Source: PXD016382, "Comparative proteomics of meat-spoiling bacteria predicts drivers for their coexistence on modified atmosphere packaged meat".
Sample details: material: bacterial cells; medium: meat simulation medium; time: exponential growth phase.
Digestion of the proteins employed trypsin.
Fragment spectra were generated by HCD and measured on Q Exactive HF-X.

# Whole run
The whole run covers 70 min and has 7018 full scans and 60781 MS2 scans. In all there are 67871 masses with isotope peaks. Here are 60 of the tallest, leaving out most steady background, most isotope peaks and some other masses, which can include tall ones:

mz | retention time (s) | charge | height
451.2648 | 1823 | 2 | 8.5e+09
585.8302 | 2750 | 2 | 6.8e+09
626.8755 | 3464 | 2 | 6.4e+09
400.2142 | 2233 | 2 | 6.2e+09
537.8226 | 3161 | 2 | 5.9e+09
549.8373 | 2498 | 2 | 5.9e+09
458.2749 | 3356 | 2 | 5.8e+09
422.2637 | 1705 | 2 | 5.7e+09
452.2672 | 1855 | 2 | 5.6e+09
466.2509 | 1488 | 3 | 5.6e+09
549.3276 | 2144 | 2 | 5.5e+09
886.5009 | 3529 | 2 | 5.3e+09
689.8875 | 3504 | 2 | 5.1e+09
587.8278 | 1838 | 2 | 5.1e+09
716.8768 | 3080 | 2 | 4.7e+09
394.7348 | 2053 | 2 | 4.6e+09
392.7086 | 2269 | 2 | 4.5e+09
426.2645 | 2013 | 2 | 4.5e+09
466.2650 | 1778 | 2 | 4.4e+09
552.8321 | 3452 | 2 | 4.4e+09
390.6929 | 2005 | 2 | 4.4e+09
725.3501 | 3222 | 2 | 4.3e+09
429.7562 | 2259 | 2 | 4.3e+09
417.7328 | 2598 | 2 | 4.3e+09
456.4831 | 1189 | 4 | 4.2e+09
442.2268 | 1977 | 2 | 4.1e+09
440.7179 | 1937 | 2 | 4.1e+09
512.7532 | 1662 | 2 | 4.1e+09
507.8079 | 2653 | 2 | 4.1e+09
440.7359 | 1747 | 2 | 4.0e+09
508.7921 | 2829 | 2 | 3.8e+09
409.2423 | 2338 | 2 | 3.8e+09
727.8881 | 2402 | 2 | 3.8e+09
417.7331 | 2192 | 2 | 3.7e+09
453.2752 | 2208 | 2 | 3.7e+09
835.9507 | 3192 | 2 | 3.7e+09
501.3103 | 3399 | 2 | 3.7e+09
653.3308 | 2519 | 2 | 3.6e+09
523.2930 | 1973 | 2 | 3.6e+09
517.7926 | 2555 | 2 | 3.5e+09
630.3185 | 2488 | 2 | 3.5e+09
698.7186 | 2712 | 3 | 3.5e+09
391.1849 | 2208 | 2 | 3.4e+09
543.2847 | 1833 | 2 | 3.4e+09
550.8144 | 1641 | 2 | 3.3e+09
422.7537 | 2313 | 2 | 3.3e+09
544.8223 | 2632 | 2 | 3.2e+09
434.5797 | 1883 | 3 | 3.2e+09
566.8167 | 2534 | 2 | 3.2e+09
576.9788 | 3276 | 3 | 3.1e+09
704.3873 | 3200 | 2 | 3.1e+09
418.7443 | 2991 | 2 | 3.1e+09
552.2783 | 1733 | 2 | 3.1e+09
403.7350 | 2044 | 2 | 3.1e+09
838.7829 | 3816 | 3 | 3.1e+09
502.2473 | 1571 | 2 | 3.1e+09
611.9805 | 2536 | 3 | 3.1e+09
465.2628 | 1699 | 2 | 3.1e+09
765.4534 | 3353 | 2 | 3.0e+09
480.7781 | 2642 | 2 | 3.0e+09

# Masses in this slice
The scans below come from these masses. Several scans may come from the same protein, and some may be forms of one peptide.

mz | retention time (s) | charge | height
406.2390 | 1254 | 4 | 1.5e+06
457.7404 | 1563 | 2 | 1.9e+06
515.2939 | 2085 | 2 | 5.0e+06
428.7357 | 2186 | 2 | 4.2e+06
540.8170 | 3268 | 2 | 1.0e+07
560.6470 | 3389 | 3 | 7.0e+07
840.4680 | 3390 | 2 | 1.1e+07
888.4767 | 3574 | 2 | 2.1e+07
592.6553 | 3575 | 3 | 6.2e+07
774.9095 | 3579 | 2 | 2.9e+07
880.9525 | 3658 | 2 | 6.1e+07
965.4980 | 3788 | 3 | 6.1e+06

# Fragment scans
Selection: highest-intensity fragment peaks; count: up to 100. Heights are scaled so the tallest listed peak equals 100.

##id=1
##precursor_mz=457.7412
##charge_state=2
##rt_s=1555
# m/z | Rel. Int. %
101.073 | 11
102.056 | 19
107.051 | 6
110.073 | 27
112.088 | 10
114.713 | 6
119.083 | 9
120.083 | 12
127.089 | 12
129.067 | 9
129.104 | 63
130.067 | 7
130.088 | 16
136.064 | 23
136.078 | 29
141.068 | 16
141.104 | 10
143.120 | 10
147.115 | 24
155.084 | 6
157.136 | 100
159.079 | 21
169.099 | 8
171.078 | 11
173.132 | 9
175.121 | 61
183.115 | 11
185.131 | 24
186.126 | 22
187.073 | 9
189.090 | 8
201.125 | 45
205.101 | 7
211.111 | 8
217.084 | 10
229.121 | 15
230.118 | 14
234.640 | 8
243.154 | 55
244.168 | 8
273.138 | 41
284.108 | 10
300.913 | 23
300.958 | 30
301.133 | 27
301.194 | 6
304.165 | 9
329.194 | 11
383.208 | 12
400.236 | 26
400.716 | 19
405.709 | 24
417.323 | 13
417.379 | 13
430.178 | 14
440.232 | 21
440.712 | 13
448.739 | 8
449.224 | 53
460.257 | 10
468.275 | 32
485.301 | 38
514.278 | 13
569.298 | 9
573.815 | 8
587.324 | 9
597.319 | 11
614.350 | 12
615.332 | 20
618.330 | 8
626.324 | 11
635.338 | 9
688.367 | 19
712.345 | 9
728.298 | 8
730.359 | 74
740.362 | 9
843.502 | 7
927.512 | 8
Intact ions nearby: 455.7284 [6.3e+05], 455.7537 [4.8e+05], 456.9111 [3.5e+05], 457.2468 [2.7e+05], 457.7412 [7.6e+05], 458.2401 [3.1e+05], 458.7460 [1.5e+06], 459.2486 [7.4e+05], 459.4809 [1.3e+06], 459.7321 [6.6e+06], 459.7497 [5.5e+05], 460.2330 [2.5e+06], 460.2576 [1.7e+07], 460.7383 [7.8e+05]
Peptide candidates: {"AIDTNPGAR": "85%"}
Identified fragments:
175.121 → y1 +R
400.236 → y4 +PGA
514.278 → y5 +N
615.332 → y6 +T
730.359 → y7 +D
185.131 → b2 +AI
740.362 → b8
383.208 → y4-17
597.319 → y6-18
712.345 → y7-18
157.136 → a2
448.739 → prec-18^2+
112.088 → Imm-R-17

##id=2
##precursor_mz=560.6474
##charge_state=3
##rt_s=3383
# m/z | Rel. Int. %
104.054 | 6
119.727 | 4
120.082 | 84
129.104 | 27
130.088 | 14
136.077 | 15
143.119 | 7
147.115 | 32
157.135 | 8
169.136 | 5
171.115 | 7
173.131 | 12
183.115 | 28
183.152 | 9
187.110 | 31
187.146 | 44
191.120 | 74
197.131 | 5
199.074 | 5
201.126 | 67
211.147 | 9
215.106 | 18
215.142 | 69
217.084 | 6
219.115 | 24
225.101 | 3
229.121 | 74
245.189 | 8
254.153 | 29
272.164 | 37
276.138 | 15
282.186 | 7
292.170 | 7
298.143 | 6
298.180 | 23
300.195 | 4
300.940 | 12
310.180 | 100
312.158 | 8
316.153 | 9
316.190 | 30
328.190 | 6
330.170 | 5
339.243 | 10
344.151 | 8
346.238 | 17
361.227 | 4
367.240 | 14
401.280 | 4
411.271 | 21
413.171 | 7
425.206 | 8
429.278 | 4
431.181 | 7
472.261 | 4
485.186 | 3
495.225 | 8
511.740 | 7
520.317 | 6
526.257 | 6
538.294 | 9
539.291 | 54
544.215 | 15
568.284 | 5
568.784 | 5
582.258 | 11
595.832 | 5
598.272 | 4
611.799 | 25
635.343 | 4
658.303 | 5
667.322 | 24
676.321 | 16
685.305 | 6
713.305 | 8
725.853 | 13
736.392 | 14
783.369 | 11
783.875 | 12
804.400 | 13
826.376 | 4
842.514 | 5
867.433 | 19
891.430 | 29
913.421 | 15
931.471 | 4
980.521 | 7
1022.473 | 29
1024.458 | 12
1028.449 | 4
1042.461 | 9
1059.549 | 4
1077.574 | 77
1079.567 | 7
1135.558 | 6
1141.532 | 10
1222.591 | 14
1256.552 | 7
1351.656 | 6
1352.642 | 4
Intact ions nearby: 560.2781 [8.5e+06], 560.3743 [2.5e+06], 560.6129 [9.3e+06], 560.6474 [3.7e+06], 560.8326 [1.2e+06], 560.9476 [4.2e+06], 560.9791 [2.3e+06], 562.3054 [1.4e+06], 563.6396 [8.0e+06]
Peptide candidates: {"AFGLTIPLMTDSTGKK": "99%"}
Identified fragments:
147.115 → y1 +K
520.317 → y5
635.343 → y6 +D
736.392 → y7 +T
867.433 → y8 +M
980.521 → y9 +L
1077.574 → y10 +P
539.291 → y10^2+
595.832 → y11^2+ +I
219.115 → b2 +AF
276.138 → b3 +G
129.104 → y1-18
130.088 → y1-17
472.261 → b5-18
191.120 → a2
254.153 → int GLT-18
272.164 → int GLT
104.054 → Imm-M
120.082 → Imm-F
Probably co-isolated: LDVESLMSHELDYK (3+), giving b2 229.121, y2 310.180, b3 328.190, y3 425.206, y4 538.294, y6 804.400, y7 891.430, y8 1022.473, y9 1135.558, b10 1141.532, y10 1222.591

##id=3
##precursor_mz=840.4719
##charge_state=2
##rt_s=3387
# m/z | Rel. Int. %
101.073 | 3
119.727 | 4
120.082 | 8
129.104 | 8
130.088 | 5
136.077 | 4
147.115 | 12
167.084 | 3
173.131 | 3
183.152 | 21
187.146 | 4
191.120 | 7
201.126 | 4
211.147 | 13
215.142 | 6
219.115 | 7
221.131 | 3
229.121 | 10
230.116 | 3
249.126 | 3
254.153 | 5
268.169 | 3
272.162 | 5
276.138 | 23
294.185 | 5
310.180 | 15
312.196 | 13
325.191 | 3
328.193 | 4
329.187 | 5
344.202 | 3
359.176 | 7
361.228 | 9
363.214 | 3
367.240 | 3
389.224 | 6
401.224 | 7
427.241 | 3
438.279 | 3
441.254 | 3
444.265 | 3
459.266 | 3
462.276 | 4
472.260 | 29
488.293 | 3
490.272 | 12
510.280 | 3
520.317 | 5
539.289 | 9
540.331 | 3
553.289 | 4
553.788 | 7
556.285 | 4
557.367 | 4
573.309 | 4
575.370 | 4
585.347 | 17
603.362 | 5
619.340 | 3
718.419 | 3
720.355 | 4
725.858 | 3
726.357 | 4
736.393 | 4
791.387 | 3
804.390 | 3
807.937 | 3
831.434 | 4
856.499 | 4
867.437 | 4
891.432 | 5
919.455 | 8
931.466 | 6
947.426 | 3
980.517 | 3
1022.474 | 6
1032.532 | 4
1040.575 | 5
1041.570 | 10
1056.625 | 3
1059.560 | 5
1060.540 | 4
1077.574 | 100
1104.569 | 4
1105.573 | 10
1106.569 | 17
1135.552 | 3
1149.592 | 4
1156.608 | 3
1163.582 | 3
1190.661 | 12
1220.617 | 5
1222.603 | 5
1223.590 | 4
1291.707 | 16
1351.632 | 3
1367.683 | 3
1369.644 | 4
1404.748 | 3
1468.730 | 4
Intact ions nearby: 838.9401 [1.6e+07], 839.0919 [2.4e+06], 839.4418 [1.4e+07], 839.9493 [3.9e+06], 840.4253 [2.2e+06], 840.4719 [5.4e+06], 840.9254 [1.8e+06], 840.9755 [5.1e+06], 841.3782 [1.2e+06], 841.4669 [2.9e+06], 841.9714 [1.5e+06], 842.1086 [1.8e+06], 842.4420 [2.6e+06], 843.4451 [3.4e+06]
The same neutral mass as scan 2, in a different charge state and at about the same time. Recurring here: scan 2's b3, y1, y5, y7, y8, y9, y10 and y10^2+.
Peptide candidates: {"AFGLTIPLMTDSTGKK": "90%"}
Identified fragments:
147.115 → y1 +K
520.317 → y5
736.393 → y7 +TD
867.437 → y8 +M
980.517 → y9 +L
1077.574 → y10 +P
539.289 → y10^2+
1190.661 → y11 +I
1291.707 → y12 +T
219.115 → b2 +AF
276.138 → b3 +G
389.224 → b4 +L
490.272 → b5 +T
603.362 → b6 +I
129.104 → y1-18
130.088 → y1-17
1059.560 → y10-18
1060.540 → y10-17
472.260 → b5-18
585.347 → b6-18
191.120 → a2
361.228 → a4
462.276 → a5
183.152 → int IP-28
187.146 → int LT-28
211.147 → int IP
215.142 → int LT
254.153 → int GLT-18
272.162 → int GLT
294.185 → int TIP-18
312.196 → int TIP
120.082 → Imm-F
Probably co-isolated: LDVESLMSHELDYK (2+), giving b2 229.121, y2 310.180, b3 328.193, y7 891.432, y8 1022.474, y9 1135.552, y11 1351.632, b12 1369.644

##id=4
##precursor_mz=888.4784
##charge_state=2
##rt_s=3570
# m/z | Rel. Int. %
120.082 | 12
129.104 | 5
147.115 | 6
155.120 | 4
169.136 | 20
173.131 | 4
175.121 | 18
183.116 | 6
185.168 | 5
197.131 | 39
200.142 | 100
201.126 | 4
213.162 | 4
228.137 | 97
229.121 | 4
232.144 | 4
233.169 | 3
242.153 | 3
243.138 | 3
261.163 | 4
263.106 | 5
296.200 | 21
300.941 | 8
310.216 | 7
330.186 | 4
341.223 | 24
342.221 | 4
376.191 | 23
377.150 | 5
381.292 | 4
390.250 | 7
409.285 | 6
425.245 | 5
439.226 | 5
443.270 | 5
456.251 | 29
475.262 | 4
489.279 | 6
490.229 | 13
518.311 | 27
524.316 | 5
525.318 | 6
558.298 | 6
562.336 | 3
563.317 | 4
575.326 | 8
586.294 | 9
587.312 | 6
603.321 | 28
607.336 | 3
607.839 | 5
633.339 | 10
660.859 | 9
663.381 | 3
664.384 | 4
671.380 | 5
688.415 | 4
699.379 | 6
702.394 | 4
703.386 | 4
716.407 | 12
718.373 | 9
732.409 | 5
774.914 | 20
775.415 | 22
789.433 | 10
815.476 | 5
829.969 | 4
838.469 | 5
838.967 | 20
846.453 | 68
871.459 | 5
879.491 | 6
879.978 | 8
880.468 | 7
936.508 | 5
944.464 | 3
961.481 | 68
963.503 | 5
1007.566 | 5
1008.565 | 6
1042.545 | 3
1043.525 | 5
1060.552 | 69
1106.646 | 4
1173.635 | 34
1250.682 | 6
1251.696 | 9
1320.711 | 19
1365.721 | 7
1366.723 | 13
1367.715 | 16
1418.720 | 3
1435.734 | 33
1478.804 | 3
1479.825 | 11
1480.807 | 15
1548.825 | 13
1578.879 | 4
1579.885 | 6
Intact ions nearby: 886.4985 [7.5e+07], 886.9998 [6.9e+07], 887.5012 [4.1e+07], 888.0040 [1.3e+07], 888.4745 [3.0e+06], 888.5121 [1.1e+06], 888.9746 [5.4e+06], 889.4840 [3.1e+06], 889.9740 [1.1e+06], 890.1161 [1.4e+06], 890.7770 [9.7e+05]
Peptide candidates: {"NIIDFLVDGGVDQSKR": "99%"}
Identified fragments:
175.121 → y1 +R
390.250 → y3 +SK
518.311 → y4 +Q
633.339 → y5 +D
732.409 → y6 +V
789.433 → y7 +G
846.453 → y8 +G
961.481 → y9 +D
1060.552 → y10 +V
1173.635 → y11 +L
1320.711 → y12 +F
660.859 → y12^2+
1435.734 → y13 +D
718.373 → y13^2+
1548.825 → y14 +I
774.914 → y14^2+
228.137 → b2 +NI
341.223 → b3 +I
456.251 → b4 +D
603.321 → b5 +F
716.407 → b6 +L
815.476 → b7 +V
1042.545 → y10-18
1043.525 → y10-17
1418.720 → y13-17
439.226 → b4-17
586.294 → b5-17
699.379 → b6-17
200.142 → a2
575.326 → a5
688.415 → a6
185.168 → int LV-28
201.126 → int ID-28
213.162 → int LV
229.121 → int ID
233.169 → int FL-28
261.163 → int FL
263.106 → int DF
376.191 → int IDF
475.262 → int DFLV
489.279 → int IIDF
120.082 → Imm-F
775.415 → y14^2+ isotope

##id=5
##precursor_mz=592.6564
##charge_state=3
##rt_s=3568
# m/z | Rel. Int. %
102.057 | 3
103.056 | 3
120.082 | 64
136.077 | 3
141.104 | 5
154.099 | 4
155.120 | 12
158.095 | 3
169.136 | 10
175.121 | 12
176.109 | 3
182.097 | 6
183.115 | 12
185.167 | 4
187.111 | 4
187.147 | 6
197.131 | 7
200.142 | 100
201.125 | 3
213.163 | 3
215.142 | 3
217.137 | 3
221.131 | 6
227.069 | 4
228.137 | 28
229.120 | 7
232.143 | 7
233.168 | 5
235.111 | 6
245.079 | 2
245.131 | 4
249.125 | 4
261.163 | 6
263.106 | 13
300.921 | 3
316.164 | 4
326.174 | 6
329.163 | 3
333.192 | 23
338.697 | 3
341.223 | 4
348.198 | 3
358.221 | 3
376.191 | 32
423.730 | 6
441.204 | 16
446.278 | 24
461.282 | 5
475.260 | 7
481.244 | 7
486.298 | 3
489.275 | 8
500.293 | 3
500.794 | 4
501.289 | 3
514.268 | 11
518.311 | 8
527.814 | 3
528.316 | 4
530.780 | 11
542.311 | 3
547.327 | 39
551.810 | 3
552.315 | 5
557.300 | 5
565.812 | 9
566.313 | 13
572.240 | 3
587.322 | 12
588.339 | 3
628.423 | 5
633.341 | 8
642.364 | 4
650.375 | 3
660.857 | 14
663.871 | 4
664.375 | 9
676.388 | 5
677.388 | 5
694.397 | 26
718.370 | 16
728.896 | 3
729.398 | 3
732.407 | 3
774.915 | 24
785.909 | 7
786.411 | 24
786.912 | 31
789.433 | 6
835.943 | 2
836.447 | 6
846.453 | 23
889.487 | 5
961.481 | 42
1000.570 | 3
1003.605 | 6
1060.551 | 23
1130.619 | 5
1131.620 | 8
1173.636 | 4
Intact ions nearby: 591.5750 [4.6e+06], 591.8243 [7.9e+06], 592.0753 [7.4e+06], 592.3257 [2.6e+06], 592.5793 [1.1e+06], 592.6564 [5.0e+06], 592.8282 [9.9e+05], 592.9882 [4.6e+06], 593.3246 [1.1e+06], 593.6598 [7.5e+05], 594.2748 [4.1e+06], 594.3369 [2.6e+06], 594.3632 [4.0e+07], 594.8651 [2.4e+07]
The same neutral mass as scan 4, in a different charge state and at about the same time. Recurring here: that scan's y7, y8, y9, y10, y11, y12^2+, y13^2+ and y14^2+.
Peptide candidates: {"NIIDFLVDGGVDQSKR": "99%"}
Identified fragments:
175.121 → y1 +R
518.311 → y4 +QSK
633.341 → y5 +D
732.407 → y6 +V
789.433 → y7 +G
846.453 → y8 +G
423.730 → y8^2+
961.481 → y9 +D
481.244 → y9^2+
1060.551 → y10 +V
530.780 → y10^2+
1173.636 → y11 +L
587.322 → y11^2+
660.857 → y12^2+ +F
718.370 → y13^2+ +D
774.915 → y14^2+ +I
228.137 → b2 +NI
341.223 → b3 +I
158.095 → y1-17
501.289 → y4-17
200.142 → a2
185.167 → int LV-28
201.125 → int ID-28
213.163 → int LV
229.120 → int ID
233.168 → int FL-28
235.111 → int DF-28
261.163 → int FL
263.106 → int DF
376.191 → int IDF
475.260 → int DFLV
489.275 → int IIDF
120.082 → Imm-F

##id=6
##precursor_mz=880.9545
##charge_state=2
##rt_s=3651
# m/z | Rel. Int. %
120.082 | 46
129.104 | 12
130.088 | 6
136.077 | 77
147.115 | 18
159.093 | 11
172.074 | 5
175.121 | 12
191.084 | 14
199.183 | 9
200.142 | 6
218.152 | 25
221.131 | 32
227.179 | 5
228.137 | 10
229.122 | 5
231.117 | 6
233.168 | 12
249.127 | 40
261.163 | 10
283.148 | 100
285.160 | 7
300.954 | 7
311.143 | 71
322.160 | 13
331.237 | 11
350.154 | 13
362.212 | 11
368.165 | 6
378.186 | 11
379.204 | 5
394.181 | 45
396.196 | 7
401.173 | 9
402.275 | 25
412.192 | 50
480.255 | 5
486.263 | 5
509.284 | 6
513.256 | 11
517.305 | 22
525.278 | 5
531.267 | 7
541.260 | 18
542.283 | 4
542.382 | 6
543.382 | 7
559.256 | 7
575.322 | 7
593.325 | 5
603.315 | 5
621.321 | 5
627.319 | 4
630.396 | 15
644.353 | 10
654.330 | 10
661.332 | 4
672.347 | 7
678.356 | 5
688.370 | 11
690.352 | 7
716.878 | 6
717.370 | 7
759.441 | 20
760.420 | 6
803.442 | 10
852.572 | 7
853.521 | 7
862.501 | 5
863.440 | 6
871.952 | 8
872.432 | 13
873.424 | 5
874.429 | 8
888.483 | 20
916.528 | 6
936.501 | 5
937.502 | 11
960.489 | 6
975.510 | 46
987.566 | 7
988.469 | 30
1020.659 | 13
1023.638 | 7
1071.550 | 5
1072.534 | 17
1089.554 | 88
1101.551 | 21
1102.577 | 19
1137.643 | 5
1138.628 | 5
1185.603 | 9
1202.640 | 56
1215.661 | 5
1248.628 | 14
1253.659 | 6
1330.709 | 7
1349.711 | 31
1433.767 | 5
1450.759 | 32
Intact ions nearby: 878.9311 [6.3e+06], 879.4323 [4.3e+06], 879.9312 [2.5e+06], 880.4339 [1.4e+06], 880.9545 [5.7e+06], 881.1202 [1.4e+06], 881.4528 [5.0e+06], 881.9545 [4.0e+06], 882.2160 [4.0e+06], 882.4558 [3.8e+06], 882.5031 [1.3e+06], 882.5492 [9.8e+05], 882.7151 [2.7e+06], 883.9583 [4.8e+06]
Peptide candidates: {"YFTFLNSEEIDALAK": "99%"}
Identified fragments:
147.115 → y1 +K
218.152 → y2 +A
331.237 → y3 +L
402.275 → y4 +A
517.305 → y5 +D
759.441 → y7 +EI
888.483 → y8 +E
975.510 → y9 +S
1089.554 → y10 +N
1202.640 → y11 +L
1349.711 → y12 +F
1450.759 → y13 +T
311.143 → b2 +YF
412.192 → b3 +T
559.256 → b4 +F
672.347 → b5 +L
873.424 → b7 +NS
129.104 → y1-18
130.088 → y1-17
200.142 → y2-18
1071.550 → y10-18
1072.534 → y10-17
1185.603 → y11-17
716.878 → y13-18^2+
717.370 → y13-17^2+
394.181 → b3-18
654.330 → b5-18
283.148 → a2
531.267 → a4
644.353 → a5
871.952 → prec-18^2+
872.432 → prec-17^2+
221.131 → int FT-28
228.137 → int LN
229.122 → int ID
231.117 → int FT-18
233.168 → int FL-28
249.127 → int FT
261.163 → int FL
362.212 → int TFL
378.186 → int FTF-18
396.196 → int FTF
509.284 → int FTFL
120.082 → Imm-F
136.077 → Imm-Y

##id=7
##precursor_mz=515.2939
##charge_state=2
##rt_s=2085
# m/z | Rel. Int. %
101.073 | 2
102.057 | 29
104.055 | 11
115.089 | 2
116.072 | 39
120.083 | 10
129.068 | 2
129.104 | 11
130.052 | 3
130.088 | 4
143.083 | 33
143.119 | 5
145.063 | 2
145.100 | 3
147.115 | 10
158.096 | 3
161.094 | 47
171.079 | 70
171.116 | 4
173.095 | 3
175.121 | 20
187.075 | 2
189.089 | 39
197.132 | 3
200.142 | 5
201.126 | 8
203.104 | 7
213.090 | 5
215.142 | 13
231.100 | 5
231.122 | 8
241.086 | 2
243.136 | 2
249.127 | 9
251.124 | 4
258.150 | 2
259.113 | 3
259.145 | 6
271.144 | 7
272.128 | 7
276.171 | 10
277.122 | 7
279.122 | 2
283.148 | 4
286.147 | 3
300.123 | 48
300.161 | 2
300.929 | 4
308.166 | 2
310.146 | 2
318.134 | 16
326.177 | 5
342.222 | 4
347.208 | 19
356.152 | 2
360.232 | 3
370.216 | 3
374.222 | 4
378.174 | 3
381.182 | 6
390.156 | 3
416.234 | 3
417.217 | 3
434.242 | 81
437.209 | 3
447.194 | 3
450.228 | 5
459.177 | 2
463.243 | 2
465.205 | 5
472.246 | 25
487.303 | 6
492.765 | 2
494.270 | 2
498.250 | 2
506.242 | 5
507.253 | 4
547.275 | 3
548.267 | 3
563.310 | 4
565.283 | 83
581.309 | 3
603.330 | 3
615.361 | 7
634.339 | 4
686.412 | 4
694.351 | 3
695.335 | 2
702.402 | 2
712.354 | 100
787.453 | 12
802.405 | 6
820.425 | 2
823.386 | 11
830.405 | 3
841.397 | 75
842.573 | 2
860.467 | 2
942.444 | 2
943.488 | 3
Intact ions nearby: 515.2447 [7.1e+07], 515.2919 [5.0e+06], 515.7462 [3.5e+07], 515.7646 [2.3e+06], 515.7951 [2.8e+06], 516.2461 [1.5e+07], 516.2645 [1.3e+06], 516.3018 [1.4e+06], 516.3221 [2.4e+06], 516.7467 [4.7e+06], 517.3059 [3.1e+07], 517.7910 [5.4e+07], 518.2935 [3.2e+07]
Peptide candidates: {"EITAQLAQR": "90%"}
Identified fragments:
175.121 → y1 +R
374.222 → y3 +AQ
487.303 → y4 +L
615.361 → y5 +Q
686.412 → y6 +A
787.453 → y7 +T
243.136 → b2 +EI
158.096 → y1-17
326.177 → b3-18
102.057 → a1
215.142 → a2

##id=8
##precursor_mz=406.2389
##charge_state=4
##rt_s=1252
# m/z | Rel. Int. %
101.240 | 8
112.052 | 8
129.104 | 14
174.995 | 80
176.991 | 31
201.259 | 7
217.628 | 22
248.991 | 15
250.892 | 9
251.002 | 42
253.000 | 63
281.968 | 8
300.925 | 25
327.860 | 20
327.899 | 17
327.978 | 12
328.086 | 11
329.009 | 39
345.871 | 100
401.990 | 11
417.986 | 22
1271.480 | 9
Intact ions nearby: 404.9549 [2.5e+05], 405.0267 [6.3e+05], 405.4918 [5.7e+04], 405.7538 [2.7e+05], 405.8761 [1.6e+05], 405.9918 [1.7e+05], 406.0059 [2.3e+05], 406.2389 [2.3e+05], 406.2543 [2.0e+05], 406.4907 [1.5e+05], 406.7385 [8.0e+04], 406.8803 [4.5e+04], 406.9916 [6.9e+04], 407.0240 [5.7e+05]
Peptide candidates: no reliable match

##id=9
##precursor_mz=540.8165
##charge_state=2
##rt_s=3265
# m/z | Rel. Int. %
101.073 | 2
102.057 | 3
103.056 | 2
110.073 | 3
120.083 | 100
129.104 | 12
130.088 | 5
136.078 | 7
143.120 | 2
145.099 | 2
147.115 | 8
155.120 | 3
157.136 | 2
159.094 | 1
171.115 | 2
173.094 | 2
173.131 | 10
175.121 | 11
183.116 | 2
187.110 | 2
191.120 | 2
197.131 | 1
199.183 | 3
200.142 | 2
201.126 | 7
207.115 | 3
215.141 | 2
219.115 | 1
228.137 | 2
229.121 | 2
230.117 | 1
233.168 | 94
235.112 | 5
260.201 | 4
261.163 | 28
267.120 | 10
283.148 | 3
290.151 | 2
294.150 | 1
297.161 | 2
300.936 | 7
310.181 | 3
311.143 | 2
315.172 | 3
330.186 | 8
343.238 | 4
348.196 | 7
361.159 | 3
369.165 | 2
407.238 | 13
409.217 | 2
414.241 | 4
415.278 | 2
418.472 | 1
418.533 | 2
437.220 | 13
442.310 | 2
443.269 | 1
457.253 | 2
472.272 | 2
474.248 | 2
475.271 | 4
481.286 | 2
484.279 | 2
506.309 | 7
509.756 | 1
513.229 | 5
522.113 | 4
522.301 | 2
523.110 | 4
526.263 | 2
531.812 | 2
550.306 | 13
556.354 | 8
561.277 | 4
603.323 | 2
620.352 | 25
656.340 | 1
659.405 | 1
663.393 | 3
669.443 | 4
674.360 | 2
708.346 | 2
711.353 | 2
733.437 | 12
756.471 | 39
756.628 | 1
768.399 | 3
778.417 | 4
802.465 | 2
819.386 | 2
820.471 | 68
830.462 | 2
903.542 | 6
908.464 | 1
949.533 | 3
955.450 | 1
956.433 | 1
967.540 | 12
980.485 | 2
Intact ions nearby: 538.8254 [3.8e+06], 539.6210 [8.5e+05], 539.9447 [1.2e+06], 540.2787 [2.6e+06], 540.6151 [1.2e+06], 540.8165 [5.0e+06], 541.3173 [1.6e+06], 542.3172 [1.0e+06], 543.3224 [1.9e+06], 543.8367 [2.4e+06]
Peptide candidates: {"LFSINVM(ox)LK": "99%"}
Identified fragments:
147.115 → y1 +K
260.201 → y2 +L
407.238 → y3 +M(ox)
506.309 → y4 +V
620.352 → y5 +N
733.437 → y6 +I
820.471 → y7 +S
967.540 → y8 +F
484.279 → y8^2+
261.163 → b2 +LF
348.196 → b3 +S
129.104 → y1-18
130.088 → y1-17
343.238 → y3-64
442.310 → y4-64
556.354 → y5-64
603.323 → y5-17
756.471 → y7-64
802.465 → y7-18
903.542 → y8-64
949.533 → y8-18
475.271 → y8-18^2+
330.186 → b3-18
443.269 → b4-18
233.168 → a2
531.812 → prec-18^2+
173.131 → int SI-28
183.116 → int SI-18
200.142 → int IN-28
201.126 → int SI
207.115 → int FS-28
228.137 → int IN
235.112 → int FS
297.161 → int SIN-18
315.172 → int SIN
361.159 → int NVM(ox)
414.241 → int SINV
474.248 → int INVM(ox)
120.083 → Imm-F

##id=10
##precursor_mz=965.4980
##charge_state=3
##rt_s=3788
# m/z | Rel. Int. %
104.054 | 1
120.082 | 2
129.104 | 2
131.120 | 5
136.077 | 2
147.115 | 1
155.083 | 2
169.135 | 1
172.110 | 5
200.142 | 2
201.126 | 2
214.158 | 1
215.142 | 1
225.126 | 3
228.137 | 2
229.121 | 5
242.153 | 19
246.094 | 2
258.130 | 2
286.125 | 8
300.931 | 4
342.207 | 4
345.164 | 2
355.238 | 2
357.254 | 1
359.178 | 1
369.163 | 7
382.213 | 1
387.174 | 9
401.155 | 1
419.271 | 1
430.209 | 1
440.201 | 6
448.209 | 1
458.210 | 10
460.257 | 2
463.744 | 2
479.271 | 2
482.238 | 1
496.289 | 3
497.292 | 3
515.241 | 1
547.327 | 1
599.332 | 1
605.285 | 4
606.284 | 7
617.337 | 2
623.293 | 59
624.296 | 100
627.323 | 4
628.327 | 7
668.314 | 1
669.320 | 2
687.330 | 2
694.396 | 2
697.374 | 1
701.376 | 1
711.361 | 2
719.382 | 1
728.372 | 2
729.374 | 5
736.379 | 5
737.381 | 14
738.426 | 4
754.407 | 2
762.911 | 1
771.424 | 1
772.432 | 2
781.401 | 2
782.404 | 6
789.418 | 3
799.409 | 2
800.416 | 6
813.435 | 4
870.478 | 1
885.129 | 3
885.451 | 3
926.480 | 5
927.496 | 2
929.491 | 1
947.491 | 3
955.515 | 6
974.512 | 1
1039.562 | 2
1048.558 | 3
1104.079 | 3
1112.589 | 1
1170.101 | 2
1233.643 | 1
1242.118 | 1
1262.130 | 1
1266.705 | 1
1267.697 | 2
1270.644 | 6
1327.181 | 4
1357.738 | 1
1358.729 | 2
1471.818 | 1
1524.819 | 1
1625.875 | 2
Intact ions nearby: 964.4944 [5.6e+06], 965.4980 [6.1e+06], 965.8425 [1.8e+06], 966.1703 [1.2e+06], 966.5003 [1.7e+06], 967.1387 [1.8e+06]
Peptide candidates: {"LQIGGSDQWGNITSGIDLIHSLEGNAAK": "90%"}
Identified fragments:
147.115 → y1 +K
460.257 → y5
789.418 → y8 +SLE
926.480 → y9 +H
463.744 → y9^2+
1039.562 → y10 +I
1524.819 → y15
762.911 → y15^2+
1625.875 → y16 +T
813.435 → y16^2+
955.515 → y19^2+ +GNI
1048.558 → y20^2+ +W
1112.589 → y21^2+ +Q
1170.101 → y22^2+ +D
1242.118 → y24^2+ +GS
1270.644 → y25^2+ +G
1327.181 → y26^2+ +I
242.153 → b2 +LQ
355.238 → b3 +I
799.409 → b8
129.104 → y1-18
200.142 → y2-18
201.126 → y2-17
754.407 → y15-17^2+
1104.079 → y21-17^2+
1262.130 → y25-17^2+
225.126 → b2-17
781.401 → b8-18
214.158 → a2

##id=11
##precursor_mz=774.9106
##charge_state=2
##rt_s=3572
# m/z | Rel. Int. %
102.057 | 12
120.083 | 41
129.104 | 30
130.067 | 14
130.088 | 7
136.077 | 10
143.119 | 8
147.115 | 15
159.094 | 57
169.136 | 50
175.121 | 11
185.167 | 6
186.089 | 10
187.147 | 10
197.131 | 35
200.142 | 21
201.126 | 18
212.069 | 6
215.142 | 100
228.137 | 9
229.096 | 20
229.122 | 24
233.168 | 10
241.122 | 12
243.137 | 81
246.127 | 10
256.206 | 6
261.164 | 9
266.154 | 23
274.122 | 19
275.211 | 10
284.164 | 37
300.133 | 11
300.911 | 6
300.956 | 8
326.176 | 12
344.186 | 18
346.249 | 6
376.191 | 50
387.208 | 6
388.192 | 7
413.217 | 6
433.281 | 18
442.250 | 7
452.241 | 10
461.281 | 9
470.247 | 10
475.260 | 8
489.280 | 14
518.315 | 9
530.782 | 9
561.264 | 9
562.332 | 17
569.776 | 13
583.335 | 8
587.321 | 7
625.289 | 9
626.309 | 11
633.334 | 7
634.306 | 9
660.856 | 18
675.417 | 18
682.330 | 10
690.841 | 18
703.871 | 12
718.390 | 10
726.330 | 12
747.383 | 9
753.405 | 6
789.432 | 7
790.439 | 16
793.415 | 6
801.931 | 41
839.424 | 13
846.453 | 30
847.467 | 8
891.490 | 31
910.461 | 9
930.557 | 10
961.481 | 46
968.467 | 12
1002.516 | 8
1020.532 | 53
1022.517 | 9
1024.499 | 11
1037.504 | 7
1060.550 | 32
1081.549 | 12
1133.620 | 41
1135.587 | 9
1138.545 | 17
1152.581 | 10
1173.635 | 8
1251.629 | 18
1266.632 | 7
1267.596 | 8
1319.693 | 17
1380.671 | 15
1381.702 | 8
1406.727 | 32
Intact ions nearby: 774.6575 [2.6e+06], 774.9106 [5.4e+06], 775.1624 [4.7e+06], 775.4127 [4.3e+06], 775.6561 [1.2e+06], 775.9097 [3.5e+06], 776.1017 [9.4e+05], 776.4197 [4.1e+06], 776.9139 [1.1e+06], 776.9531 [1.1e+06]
Relative to scan 4, this peptide measures about 227.14 Da lighter. Shared peaks include that scan's y4, y5, y7, y8, y9, y10, y11 and y12^2+. Moved by the same mass: that scan's b4 to 229.122 (b2 here), b5 to 376.191 (b3 here), b6 to 489.280 (b4 here).
Peptide candidates: {"IDFLVDGGVDQSKR": "99%"}
Identified fragments:
175.121 → y1 +R
518.315 → y4 +QSK
633.334 → y5 +D
789.432 → y7 +GV
846.453 → y8 +G
961.481 → y9 +D
1060.550 → y10 +V
530.782 → y10^2+
1173.635 → y11 +L
587.321 → y11^2+
660.856 → y12^2+ +F
229.122 → b2 +ID
376.191 → b3 +F
489.280 → b4 +L
201.126 → a2
461.281 → a4
120.083 → Imm-F

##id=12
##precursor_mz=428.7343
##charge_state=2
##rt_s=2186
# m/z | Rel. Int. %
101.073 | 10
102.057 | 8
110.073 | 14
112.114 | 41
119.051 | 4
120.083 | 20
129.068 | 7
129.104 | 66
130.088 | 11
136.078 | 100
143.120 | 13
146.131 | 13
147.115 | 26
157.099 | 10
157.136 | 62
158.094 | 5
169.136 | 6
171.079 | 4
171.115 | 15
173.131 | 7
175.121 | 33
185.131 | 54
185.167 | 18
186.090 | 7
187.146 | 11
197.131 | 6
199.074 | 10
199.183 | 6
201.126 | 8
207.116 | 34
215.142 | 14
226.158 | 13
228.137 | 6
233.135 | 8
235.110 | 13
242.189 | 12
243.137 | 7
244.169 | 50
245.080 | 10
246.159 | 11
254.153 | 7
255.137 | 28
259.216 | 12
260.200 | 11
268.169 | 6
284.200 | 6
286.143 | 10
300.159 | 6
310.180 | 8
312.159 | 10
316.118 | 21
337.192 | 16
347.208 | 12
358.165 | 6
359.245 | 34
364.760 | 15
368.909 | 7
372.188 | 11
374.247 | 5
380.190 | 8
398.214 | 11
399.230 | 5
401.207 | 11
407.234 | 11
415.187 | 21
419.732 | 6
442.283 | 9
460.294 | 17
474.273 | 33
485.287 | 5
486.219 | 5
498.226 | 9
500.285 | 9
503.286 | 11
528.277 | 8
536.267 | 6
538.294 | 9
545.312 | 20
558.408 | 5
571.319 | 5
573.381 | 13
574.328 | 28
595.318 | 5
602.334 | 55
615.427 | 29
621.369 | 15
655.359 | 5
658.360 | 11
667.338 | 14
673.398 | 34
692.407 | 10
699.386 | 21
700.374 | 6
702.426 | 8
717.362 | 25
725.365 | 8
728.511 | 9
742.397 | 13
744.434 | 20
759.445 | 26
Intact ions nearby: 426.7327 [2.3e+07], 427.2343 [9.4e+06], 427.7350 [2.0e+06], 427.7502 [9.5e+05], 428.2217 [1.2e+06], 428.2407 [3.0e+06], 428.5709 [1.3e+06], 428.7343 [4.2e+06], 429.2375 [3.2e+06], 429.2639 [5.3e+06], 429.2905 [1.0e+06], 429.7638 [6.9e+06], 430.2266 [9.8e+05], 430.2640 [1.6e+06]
Peptide candidates: {"(pyro)-QAISDLAR": "90%"}
Identified fragments:
175.121 → y1 +R
246.159 → y2 +A
359.245 → y3 +L
474.273 → y4 +D
498.226 → b5
158.094 → y1-17
268.169 → a3
419.732 → prec-18^2+
101.073 → Imm-Q

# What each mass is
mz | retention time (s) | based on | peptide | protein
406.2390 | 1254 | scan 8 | no label | -
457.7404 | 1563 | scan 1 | AIDTNPGAR | tyrS
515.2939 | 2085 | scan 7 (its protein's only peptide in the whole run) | EITAQLAQR | pnuC (rests on one peptide)
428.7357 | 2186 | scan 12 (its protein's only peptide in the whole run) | (pyro)-QAISDLAR | MFS transporter (A0AB35FZ64) (rests on one peptide)
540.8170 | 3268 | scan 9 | LFSINVM(ox)LK | tyrS
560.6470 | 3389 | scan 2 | AFGLTIPLMTDSTGKK | tyrS
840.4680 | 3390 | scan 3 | AFGLTIPLMTDSTGKK | tyrS
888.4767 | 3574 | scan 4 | NIIDFLVDGGVDQSKR | tyrS
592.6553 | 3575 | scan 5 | NIIDFLVDGGVDQSKR | tyrS
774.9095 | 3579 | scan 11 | IDFLVDGGVDQSKR | tyrS
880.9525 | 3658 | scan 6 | YFTFLNSEEIDALAK | tyrS
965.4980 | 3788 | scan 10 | LQIGGSDQWGNITSGIDLIHSLEGNAAK | tyrS

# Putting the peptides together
- Scans 1, 2, 3, 4, 5, 6, 9, 10 and 11: 7 peptides of Tyrosine--tRNA ligase (tyrS, A0AB35FZJ7). These scans cover residues 137-145, 183-226, 265-288 and 349-364 of its 415 residues.